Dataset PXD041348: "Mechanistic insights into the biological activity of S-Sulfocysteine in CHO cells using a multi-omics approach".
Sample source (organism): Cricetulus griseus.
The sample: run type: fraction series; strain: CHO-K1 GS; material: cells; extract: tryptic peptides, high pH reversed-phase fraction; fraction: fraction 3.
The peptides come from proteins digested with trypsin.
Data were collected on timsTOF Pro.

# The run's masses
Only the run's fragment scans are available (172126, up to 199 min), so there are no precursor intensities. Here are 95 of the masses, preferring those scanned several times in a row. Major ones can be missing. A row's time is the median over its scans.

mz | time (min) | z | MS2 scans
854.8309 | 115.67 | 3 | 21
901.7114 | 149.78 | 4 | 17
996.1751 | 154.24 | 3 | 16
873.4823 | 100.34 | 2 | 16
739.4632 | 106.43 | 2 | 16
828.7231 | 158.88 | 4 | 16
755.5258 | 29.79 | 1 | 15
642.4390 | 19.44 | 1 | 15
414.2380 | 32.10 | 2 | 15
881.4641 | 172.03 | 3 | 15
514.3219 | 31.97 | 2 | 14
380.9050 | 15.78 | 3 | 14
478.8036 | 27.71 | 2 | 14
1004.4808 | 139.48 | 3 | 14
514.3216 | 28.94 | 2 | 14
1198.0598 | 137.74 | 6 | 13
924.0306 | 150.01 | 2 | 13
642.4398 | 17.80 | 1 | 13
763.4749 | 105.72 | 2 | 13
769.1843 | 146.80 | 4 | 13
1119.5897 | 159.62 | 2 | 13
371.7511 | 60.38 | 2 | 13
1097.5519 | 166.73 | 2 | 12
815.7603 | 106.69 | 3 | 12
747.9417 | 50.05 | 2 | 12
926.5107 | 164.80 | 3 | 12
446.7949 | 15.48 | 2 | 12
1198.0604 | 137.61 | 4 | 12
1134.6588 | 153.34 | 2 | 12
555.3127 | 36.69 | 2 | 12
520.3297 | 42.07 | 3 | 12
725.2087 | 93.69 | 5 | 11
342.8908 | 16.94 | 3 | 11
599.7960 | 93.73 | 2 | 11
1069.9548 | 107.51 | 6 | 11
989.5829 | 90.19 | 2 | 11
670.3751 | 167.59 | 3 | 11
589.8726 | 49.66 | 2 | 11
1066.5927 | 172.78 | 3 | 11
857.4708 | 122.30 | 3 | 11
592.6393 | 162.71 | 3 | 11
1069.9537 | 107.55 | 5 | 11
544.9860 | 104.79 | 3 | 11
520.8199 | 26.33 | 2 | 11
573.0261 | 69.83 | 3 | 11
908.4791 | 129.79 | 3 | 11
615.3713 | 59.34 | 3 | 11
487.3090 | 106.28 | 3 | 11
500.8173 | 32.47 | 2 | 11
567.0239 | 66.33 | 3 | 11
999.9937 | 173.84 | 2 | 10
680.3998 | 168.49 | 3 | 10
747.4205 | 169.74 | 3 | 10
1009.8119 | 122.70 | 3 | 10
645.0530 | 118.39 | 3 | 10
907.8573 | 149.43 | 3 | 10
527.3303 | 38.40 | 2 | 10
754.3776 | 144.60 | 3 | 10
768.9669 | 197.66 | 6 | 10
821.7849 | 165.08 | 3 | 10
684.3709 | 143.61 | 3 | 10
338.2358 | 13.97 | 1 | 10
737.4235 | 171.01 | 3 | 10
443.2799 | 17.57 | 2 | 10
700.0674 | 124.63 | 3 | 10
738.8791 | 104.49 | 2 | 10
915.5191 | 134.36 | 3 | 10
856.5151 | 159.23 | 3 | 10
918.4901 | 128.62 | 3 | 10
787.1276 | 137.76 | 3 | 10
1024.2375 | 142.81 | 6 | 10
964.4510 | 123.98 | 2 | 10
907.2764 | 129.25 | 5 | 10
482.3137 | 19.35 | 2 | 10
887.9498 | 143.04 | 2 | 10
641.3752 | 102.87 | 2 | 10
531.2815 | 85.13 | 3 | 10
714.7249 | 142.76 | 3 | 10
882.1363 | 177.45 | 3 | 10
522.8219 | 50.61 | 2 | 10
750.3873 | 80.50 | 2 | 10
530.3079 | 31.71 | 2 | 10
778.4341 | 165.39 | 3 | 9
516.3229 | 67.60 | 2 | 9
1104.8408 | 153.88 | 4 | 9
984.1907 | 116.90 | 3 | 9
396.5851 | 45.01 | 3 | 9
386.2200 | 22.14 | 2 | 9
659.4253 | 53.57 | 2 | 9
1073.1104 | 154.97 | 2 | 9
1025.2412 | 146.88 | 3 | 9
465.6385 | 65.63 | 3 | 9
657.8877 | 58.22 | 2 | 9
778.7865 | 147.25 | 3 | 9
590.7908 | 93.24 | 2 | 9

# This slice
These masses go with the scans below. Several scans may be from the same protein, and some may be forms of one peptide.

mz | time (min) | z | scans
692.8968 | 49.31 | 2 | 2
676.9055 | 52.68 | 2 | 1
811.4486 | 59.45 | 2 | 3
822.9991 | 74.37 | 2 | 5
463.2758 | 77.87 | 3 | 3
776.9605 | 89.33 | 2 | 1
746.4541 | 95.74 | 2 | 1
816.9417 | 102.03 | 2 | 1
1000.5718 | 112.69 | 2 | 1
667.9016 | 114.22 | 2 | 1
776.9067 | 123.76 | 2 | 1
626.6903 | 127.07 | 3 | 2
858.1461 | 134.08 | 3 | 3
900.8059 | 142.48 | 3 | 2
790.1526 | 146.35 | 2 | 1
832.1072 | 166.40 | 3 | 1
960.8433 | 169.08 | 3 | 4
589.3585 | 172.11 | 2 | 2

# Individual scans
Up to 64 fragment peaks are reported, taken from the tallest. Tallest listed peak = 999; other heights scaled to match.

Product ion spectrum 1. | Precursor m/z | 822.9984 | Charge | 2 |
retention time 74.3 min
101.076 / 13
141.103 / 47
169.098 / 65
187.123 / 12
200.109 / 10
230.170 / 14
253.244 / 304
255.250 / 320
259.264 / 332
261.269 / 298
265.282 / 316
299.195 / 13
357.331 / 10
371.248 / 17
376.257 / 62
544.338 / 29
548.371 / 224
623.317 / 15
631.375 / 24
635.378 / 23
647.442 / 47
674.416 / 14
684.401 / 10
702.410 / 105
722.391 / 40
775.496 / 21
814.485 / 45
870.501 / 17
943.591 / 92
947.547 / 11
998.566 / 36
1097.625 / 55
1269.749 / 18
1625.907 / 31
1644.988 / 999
Peak assignments: 548.371 -> y2; 647.442 -> y3; 775.496 -> y4; 943.591 -> y6; 1269.749 -> y10; 635.378 -> y10^2; 376.257 -> b1; 544.338 -> b3; 631.375 -> b4; 702.410 -> b5; 870.501 -> b7; 998.566 -> b8; 1097.625 -> b9; 684.401 -> b5-H2O; 674.416 -> a5; 814.485 -> prec-NH3^2; 1644.988 -> prec
Plausible peptides:
1) (tmtpro)-APASAPAQVPK(tmtpro) [99%]

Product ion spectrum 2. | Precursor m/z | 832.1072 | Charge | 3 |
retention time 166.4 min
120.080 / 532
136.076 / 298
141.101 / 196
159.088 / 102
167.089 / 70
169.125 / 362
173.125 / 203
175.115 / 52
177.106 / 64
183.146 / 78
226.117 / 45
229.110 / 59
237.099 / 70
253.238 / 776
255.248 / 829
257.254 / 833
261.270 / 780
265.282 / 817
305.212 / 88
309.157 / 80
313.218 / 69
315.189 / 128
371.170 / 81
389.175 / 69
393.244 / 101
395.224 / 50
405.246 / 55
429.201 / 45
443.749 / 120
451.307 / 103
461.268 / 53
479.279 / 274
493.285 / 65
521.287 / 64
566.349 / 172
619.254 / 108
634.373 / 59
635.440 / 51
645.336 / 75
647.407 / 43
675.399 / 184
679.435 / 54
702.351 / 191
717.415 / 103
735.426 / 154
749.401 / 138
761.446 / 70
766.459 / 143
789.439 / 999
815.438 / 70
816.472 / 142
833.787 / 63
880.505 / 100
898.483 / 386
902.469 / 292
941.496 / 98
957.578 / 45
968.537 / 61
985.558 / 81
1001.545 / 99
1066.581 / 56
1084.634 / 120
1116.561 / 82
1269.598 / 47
Peak assignments: 645.336 -> y6; 702.351 -> y7; 815.438 -> y8; 902.469 -> y9; 1001.545 -> y10; 1116.561 -> y11; 479.279 -> b2; 675.399 -> b4; 789.439 -> b5; 985.558 -> b7; 1084.634 -> b8; 461.268 -> b2-H2O; 968.537 -> b7-NH3; 647.407 -> a4; 761.446 -> a5; 120.080 -> immonium F; 305.212 -> cleaved tag
Plausible peptides:
1) (tmtpro)-SSPVNPVVFFDVSIGGQEVGR [99%]

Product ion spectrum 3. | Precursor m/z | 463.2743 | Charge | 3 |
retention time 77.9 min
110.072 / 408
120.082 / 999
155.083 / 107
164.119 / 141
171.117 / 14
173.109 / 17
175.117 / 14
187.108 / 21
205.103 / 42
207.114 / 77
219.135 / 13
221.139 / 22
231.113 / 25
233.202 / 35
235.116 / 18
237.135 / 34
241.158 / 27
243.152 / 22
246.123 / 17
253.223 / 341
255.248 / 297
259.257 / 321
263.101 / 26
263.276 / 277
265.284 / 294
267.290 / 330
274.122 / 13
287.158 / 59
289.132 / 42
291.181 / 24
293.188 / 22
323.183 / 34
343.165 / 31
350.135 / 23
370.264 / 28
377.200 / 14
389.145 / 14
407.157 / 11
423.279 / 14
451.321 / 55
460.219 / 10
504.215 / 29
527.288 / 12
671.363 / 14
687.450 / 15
Peak assignments: no assignments
Plausible peptides: no peptide assigned

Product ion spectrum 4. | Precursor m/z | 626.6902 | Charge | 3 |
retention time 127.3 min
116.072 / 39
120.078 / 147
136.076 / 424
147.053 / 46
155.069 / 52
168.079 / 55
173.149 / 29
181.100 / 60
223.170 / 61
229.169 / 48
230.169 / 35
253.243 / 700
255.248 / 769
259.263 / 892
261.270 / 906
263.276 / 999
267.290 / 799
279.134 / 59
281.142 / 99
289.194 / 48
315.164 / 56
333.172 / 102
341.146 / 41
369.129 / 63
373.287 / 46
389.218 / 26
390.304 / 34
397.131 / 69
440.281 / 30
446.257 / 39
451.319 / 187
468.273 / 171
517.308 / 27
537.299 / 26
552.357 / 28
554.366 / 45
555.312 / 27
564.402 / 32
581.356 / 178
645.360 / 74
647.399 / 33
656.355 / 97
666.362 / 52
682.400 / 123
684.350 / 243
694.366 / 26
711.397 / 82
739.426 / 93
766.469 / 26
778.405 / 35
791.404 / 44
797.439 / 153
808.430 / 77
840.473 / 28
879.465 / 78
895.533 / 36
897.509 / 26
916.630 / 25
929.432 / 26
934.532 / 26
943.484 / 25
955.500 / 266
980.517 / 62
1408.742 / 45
Peak assignments: 451.319 -> y1; 711.397 -> y3; 468.273 -> b1; 581.356 -> b2; 682.400 -> b3; 739.426 -> b4; 840.473 -> b5; 955.500 -> b6; 694.366 -> y3-NH3; 440.281 -> a1; 136.076 -> immonium Y
Plausible peptides:
1) (tmtpro)-YITGTDVLEMK(tmtpro) [99%]

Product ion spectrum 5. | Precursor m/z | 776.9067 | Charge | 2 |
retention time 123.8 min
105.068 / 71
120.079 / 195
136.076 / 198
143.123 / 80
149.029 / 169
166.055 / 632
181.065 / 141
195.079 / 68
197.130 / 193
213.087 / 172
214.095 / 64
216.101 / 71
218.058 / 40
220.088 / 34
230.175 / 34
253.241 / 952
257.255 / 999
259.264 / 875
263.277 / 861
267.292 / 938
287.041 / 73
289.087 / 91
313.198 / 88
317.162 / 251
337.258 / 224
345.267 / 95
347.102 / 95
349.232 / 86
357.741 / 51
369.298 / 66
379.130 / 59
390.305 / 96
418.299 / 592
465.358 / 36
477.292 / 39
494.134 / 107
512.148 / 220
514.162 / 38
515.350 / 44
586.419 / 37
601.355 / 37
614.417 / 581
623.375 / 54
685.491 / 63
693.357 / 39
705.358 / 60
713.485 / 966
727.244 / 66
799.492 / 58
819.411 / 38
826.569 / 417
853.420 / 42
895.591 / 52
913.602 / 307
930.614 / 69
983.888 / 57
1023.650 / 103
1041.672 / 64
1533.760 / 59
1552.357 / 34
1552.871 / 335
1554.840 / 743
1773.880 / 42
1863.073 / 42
Peak assignments: 166.055 -> y1; 512.148 -> y4; 727.244 -> y6; 418.299 -> b1; 515.350 -> b2; 614.417 -> b3; 713.485 -> b4; 826.569 -> b5; 913.602 -> b6; 1041.672 -> b7; 494.134 -> y4-H2O; 895.591 -> b6-H2O; 1023.650 -> b7-H2O; 390.305 -> a1; 586.419 -> a3; 685.491 -> a4; 347.102 -> internal C(cam)GE
Plausible peptides:
1) (tmtpro)-LPVVISQC(cam)GEM(ox) [99%]

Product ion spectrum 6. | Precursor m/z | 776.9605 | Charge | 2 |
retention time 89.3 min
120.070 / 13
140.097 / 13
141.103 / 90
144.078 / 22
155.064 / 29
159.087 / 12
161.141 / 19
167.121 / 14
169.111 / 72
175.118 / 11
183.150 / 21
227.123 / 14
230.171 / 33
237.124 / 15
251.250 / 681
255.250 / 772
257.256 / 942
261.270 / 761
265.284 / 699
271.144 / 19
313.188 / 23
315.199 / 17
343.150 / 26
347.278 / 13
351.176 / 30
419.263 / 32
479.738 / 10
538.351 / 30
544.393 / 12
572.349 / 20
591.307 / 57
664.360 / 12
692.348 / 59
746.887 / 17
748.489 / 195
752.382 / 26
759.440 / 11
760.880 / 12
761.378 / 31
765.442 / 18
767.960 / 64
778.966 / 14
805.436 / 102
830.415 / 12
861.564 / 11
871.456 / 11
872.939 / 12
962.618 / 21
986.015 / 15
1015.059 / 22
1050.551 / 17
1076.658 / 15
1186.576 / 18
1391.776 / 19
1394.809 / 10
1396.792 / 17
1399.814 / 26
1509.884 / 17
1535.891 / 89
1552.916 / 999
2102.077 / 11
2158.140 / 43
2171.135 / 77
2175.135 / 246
Peak assignments: 538.351 -> y2; 748.489 -> y4; 861.564 -> y5; 962.618 -> y6; 419.263 -> b1; 591.307 -> b3; 692.348 -> b4; 805.436 -> b5; 664.360 -> a4; 767.960 -> prec-H2O^2; 1552.916 -> prec
Plausible peptides:
1) (tmtpro)-NGDTLPLSK(tmtpro) [90%]

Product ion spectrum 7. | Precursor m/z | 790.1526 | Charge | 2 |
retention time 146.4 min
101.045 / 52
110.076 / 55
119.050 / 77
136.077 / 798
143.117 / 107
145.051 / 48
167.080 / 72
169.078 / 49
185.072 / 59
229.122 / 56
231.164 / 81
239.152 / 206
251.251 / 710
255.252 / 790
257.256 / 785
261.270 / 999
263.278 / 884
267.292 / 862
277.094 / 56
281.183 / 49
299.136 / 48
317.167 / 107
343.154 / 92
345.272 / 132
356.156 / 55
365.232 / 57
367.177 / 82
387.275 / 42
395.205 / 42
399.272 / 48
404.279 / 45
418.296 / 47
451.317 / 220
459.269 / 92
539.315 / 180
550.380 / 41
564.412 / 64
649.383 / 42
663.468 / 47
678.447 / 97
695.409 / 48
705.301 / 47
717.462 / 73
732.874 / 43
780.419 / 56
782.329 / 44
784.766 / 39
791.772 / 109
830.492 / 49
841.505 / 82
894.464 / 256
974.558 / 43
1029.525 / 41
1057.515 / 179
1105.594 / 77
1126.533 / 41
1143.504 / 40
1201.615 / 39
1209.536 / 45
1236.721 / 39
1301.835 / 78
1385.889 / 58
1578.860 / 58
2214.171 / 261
Peak assignments: no assignments
Plausible peptides: no confident match

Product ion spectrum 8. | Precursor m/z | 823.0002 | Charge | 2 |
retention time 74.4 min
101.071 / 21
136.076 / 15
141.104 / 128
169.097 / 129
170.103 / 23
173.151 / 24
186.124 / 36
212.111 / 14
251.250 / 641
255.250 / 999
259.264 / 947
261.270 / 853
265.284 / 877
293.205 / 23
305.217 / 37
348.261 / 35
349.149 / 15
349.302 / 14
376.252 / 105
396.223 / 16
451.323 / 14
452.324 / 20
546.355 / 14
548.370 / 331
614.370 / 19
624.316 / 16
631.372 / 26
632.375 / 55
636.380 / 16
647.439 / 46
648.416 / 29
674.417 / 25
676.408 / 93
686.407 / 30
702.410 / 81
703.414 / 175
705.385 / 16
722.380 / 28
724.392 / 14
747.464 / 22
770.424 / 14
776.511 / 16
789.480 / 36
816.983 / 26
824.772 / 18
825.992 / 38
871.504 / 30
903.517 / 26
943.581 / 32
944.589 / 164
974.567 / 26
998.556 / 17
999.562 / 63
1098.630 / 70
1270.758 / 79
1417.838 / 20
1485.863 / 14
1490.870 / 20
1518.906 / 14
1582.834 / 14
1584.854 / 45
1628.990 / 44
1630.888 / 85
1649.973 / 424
The same precursor as scan 1 and at about the same time. Recurring here: that scan's b1, b4, b5, b8, y2, y3 and y6.
Peak assignments: 451.323 -> y1; 548.370 -> y2; 647.439 -> y3; 943.581 -> y6; 376.252 -> b1; 631.372 -> b4; 702.410 -> b5; 998.556 -> b8; 348.261 -> a1; 674.417 -> a5; 101.071 -> immonium Q
Plausible peptides:
1) (tmtpro)-APASAPAQVPK(tmtpro) [90%]

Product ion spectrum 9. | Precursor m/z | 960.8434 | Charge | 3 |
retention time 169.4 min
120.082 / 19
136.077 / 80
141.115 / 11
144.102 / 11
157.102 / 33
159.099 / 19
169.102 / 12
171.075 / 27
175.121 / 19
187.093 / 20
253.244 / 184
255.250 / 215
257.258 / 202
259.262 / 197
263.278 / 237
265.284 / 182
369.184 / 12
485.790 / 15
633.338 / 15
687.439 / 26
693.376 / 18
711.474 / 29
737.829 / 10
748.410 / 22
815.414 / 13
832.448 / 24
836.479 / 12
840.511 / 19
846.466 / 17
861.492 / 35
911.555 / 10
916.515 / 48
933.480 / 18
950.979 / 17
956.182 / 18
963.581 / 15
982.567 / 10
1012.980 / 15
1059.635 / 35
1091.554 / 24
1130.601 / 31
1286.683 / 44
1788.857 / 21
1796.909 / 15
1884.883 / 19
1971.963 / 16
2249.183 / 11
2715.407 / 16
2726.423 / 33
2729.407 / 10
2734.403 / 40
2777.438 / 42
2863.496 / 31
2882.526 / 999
Peak assignments: 175.121 -> y1; 832.448 -> y7; 1091.554 -> y9; 933.480 -> y16^2; 687.439 -> b4; 916.515 -> b6; 1130.601 -> b8; 1286.683 -> b10; 815.414 -> y7-NH3; 136.077 -> immonium Y
Plausible peptides:
1) (tmtpro)-VSPVNDVDVGVYQLMQSEQLLSR [90%]

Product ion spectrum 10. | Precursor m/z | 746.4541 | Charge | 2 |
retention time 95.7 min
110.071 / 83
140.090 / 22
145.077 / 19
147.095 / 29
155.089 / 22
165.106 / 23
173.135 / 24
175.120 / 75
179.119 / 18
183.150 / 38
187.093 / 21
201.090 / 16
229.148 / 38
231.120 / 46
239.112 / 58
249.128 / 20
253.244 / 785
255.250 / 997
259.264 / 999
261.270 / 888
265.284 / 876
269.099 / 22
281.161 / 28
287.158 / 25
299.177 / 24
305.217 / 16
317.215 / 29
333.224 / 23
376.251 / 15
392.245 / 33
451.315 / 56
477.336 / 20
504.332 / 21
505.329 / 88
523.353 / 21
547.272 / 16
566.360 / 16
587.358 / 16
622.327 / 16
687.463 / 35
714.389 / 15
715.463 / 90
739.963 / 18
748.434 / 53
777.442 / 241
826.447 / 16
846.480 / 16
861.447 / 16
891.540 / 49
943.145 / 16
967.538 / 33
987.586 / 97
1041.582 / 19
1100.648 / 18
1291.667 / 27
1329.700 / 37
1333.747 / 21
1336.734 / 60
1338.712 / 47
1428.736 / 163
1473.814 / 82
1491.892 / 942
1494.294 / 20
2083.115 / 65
Peak assignments: 451.315 -> y1; 777.442 -> y4; 987.586 -> y6; 1100.648 -> y7; 392.245 -> b1; 505.329 -> b2; 715.463 -> b4; 1041.582 -> b7; 477.336 -> a2; 1491.892 -> prec
Plausible peptides:
1) (tmtpro)-SLPLPNDK(tmtpro) [90%]

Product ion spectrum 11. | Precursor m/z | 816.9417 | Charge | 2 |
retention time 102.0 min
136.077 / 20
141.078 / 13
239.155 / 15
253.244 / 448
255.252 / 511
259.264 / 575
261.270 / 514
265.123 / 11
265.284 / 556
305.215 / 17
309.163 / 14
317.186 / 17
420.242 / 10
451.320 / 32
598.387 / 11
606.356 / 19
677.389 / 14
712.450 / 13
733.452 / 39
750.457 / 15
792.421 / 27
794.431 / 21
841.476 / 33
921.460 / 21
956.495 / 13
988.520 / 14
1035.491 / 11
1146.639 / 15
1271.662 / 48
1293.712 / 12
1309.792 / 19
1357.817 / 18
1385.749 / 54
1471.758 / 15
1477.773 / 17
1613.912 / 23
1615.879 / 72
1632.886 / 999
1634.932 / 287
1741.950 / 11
Peak assignments: 451.320 -> y1; 598.387 -> y2; 841.476 -> y4; 956.495 -> y5; 1271.662 -> y8; 606.356 -> b3; 677.389 -> b4; 792.421 -> b5; 921.460 -> b6; 1035.491 -> b7; 1632.886 -> prec; 305.215 -> cleaved tag
Plausible peptides:
1) (tmtpro)-GPFADENFK(tmtpro) [90%]

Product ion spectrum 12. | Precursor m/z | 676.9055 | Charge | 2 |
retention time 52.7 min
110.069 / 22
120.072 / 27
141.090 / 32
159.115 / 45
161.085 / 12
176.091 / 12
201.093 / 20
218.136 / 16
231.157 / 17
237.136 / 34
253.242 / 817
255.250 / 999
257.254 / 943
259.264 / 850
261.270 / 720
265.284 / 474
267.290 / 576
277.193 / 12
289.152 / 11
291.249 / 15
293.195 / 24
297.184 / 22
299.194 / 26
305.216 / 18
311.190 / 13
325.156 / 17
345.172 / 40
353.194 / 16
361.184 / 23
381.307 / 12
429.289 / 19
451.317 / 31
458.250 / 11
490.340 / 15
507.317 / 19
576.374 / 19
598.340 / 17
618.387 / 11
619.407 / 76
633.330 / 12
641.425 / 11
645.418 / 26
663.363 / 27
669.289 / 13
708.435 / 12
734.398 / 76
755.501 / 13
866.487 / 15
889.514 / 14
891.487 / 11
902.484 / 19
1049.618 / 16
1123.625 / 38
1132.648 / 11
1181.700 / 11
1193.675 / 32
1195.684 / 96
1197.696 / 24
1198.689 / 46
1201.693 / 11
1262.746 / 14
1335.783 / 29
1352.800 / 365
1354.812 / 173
Peak assignments: 451.317 -> y1; 619.407 -> y3; 663.363 -> b4; 734.398 -> b5; 902.484 -> b7; 1352.800 -> prec
Plausible peptides:
1) (tmtpro)-AEASAPAK(tmtpro) [85%]
2) other [15%]

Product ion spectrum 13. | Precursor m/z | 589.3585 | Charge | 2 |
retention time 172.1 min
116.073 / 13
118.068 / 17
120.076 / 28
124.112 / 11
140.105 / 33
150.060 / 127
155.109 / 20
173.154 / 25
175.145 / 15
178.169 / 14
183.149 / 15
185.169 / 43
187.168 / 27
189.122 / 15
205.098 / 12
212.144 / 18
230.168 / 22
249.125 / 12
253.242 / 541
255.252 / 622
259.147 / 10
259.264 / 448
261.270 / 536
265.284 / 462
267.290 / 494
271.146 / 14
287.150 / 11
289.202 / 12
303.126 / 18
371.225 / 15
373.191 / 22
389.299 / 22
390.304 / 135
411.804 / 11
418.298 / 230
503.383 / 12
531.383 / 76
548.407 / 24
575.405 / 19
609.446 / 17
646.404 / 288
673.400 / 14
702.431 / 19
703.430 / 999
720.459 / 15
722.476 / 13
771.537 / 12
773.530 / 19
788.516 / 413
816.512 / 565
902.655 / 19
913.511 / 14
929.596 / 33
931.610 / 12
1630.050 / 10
Peak assignments: 150.060 -> y1; 249.125 -> y2; 418.298 -> b1; 531.383 -> b2; 646.404 -> b3; 703.430 -> b4; 816.512 -> b5; 929.596 -> b6; 390.304 -> a1; 503.383 -> a2; 788.516 -> a5
Plausible peptides:
1) (tmtpro)-IIDGLLVM [99%]

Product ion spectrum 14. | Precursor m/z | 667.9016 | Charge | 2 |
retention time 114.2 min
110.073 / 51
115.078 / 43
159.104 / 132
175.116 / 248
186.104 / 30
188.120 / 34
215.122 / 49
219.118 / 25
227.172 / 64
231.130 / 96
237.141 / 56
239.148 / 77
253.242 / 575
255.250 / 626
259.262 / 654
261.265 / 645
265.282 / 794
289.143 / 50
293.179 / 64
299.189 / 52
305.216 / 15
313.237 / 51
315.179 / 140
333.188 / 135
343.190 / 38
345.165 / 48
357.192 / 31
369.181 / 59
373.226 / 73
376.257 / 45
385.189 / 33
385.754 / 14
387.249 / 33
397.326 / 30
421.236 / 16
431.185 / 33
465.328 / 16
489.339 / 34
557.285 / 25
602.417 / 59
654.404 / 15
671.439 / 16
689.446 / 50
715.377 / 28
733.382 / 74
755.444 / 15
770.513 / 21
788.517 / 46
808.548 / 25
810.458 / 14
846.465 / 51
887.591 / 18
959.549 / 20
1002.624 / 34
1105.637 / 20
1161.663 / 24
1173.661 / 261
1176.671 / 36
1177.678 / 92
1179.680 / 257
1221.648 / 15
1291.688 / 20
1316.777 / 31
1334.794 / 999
Peak assignments: 175.116 -> y1; 333.188 -> y3; 733.382 -> y7; 846.465 -> y8; 959.549 -> y9; 376.257 -> b1; 489.339 -> b2; 602.417 -> b3; 689.446 -> b4; 788.517 -> b5; 887.591 -> b6; 1002.624 -> b7; 315.179 -> y3-H2O; 431.185 -> y4-NH3; 715.377 -> y7-H2O; 671.439 -> b4-H2O; 770.513 -> b5-H2O; 1334.794 -> prec; 305.216 -> cleaved tag
Plausible peptides:
1) (tmtpro)-ALLSVVDSAR [90%]

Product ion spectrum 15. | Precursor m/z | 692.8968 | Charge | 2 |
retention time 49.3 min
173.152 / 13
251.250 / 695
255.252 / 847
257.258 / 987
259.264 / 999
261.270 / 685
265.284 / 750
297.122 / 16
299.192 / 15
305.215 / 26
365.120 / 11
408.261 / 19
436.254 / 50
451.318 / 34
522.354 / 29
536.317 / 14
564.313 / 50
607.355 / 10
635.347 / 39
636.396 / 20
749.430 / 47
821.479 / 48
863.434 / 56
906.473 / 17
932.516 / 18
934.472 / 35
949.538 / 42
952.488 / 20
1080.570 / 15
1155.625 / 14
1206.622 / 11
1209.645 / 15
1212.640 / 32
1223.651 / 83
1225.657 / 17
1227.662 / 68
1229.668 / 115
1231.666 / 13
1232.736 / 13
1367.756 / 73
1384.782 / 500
Peak assignments: 451.318 -> y1; 522.354 -> y2; 636.396 -> y3; 821.479 -> y5; 949.538 -> y6; 436.254 -> b1; 564.313 -> b2; 635.347 -> b3; 863.434 -> b5; 934.472 -> b6; 932.516 -> y6-NH3; 408.261 -> a1; 536.317 -> a2; 607.355 -> a3; 906.473 -> a6; 1384.782 -> prec; 305.215 -> cleaved tag
Plausible peptides:
1) (tmtpro)-MQANNAK(tmtpro) [90%]

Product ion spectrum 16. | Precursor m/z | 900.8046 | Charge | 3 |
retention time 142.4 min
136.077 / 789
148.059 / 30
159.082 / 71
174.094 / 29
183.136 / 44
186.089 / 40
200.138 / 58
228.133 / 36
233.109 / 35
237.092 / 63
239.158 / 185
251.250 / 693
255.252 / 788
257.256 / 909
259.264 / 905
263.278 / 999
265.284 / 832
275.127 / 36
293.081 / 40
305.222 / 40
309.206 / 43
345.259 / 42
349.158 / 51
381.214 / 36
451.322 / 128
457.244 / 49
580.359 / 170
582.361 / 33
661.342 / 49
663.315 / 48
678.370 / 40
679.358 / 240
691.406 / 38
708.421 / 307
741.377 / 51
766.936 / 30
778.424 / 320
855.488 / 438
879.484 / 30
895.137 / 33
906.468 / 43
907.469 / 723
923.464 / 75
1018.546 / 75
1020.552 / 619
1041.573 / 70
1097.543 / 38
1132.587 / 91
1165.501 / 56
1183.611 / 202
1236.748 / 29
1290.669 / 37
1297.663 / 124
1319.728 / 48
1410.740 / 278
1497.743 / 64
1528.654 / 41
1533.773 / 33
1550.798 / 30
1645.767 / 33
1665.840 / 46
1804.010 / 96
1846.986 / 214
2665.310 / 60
Peak assignments: 451.322 -> y1; 580.359 -> y2; 708.421 -> y3; 855.488 -> y4; 1018.546 -> y5; 1132.587 -> y6; 1290.669 -> y8; 679.358 -> b4; 778.424 -> b5; 907.469 -> b6; 1020.552 -> b7; 1183.611 -> b8; 1297.663 -> b9; 1410.740 -> b10; 661.342 -> b4-H2O; 1550.798 -> b12-H2O; 1665.840 -> b13-NH3; 895.137 -> prec-NH3^3; 136.077 -> immonium Y
Plausible peptides:
1) (tmtpro)-TDGTVEIYNLSANYFQEK(tmtpro) [99%]

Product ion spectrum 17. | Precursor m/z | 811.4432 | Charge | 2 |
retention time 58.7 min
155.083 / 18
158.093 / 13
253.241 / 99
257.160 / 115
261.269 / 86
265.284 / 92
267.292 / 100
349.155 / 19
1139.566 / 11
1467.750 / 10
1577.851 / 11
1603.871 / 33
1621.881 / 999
Peak assignments: 158.093 -> y1-NH3; 1621.881 -> prec
Plausible peptides:
1) (tmtpro)-SATGPGTAGGSVISR [60%]
2) other [40%]

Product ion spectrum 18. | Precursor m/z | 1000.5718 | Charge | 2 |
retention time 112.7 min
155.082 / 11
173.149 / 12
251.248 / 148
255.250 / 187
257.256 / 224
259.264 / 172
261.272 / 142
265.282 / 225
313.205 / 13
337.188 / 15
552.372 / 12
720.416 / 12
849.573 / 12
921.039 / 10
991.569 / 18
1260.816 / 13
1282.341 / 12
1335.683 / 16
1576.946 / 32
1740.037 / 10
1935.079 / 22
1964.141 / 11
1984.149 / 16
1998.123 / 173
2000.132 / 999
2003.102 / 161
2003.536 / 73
Peak assignments: 552.372 -> y2; 849.573 -> y5; 1335.683 -> b10; 991.569 -> prec-H2O^2; 2000.132 -> prec
Plausible peptides:
1) (tmtpro)-VNTC(cam)GTDVIALTK(tmtpro) [90%]

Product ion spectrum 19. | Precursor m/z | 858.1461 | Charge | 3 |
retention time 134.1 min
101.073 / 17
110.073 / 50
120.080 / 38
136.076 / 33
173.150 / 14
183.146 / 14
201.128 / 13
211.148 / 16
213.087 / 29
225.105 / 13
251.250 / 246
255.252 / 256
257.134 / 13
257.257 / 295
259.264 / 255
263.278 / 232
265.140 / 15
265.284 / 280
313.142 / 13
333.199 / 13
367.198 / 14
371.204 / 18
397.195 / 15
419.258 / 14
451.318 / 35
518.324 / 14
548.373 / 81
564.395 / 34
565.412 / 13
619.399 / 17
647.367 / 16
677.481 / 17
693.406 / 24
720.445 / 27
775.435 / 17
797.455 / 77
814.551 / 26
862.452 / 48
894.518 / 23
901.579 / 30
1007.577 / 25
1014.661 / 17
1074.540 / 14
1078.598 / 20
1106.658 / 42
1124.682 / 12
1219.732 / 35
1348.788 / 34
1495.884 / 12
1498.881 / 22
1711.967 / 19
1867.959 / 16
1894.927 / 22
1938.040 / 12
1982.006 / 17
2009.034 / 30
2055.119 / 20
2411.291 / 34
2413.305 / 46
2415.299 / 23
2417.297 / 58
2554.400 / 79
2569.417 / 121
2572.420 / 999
Peak assignments: 451.318 -> y1; 564.395 -> y2; 677.481 -> y3; 814.551 -> y4; 901.579 -> y5; 1014.661 -> y6; 693.406 -> y9^2; 1498.881 -> y10; 2055.119 -> y15; 419.258 -> b1; 518.324 -> b2; 647.367 -> b3; 775.435 -> b4; 862.452 -> b5; 1074.540 -> b7; 2009.034 -> b15; 2572.420 -> prec; 110.073 -> immonium H
Plausible peptides:
1) (tmtpro)-NVEQSPDLQDQLSHLLK(tmtpro) [90%]

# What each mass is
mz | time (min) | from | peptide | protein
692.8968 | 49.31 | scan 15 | (tmtpro)-MQANNAK(tmtpro) | Large ribosomal subunit protein eL29 (A0A061I857)
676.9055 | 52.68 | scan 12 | (tmtpro)-AEASAPAK(tmtpro) | Large ribosomal subunit protein eL29 (A0A061I857)
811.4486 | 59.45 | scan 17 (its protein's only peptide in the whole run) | (tmtpro)-SATGPGTAGGSVISR (uncertain) | Zinc finger protein 687 (A0A2Z6M2Z2), if the peptide is right (rests on one peptide)
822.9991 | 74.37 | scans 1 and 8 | (tmtpro)-APASAPAQVPK(tmtpro) | Large ribosomal subunit protein eL29 (A0A061I857)
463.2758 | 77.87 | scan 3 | unlabelled | -
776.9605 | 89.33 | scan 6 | (tmtpro)-NGDTLPLSK(tmtpro) | Utp4
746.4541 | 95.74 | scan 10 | (tmtpro)-SLPLPNDK(tmtpro) | Utp4
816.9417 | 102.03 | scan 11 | (tmtpro)-GPFADENFK(tmtpro) | Peptidyl-prolyl cis-trans isomerase (A0A8C2N0X8)
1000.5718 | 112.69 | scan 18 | (tmtpro)-VNTC(cam)GTDVIALTK(tmtpro) | Borcs7
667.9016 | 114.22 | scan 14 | (tmtpro)-ALLSVVDSAR | Pld3
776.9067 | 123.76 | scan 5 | (tmtpro)-LPVVISQC(cam)GEM(ox) | Peptidyl-prolyl cis-trans isomerase (A0A8C2N0X8)
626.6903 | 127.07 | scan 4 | (tmtpro)-YITGTDVLEMK(tmtpro) | Tmed5
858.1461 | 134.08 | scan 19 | (tmtpro)-NVEQSPDLQDQLSHLLK(tmtpro) | Borcs7
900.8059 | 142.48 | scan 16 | (tmtpro)-TDGTVEIYNLSANYFQEK(tmtpro) | Utp4
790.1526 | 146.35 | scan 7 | unlabelled | -
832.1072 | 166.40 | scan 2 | (tmtpro)-SSPVNPVVFFDVSIGGQEVGR | Peptidyl-prolyl cis-trans isomerase (A0A8C2N0X8)
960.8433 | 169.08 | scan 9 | (tmtpro)-VSPVNDVDVGVYQLMQSEQLLSR | Chmp7
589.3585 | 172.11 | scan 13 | (tmtpro)-IIDGLLVM | Peptidyl-prolyl cis-trans isomerase (A0A8C2N0X8)

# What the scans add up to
- Scans 1, 8, 12 and 15: 3 peptides of Large ribosomal subunit protein eL29 (H671_4g12093, A0A061I857). These scans cover residues 501-507 and 573-591 of its 600 residues.
- Scans 2, 5, 11 and 13: 4 peptides of Peptidyl-prolyl cis-trans isomerase (LOC118239604, A0A8C2N0X8). These scans cover residues 6-26, 93-101, 144-151 and 167-177 of its 177 residues.
- Scans 6, 10 and 16: 3 peptides of U3 small nucleolar RNA-associated protein 4 homolog (Utp4, A0A9J7FJ82). These scans cover residues 36-53, 369-377 and 610-617 of its 686 residues.
- Scans 18 and 19: 2 peptides of BLOC-1-related complex subunit 7 (Borcs7, A0A8C2QKS0). These scans cover residues 24-36 and 89-105 of its 105 residues.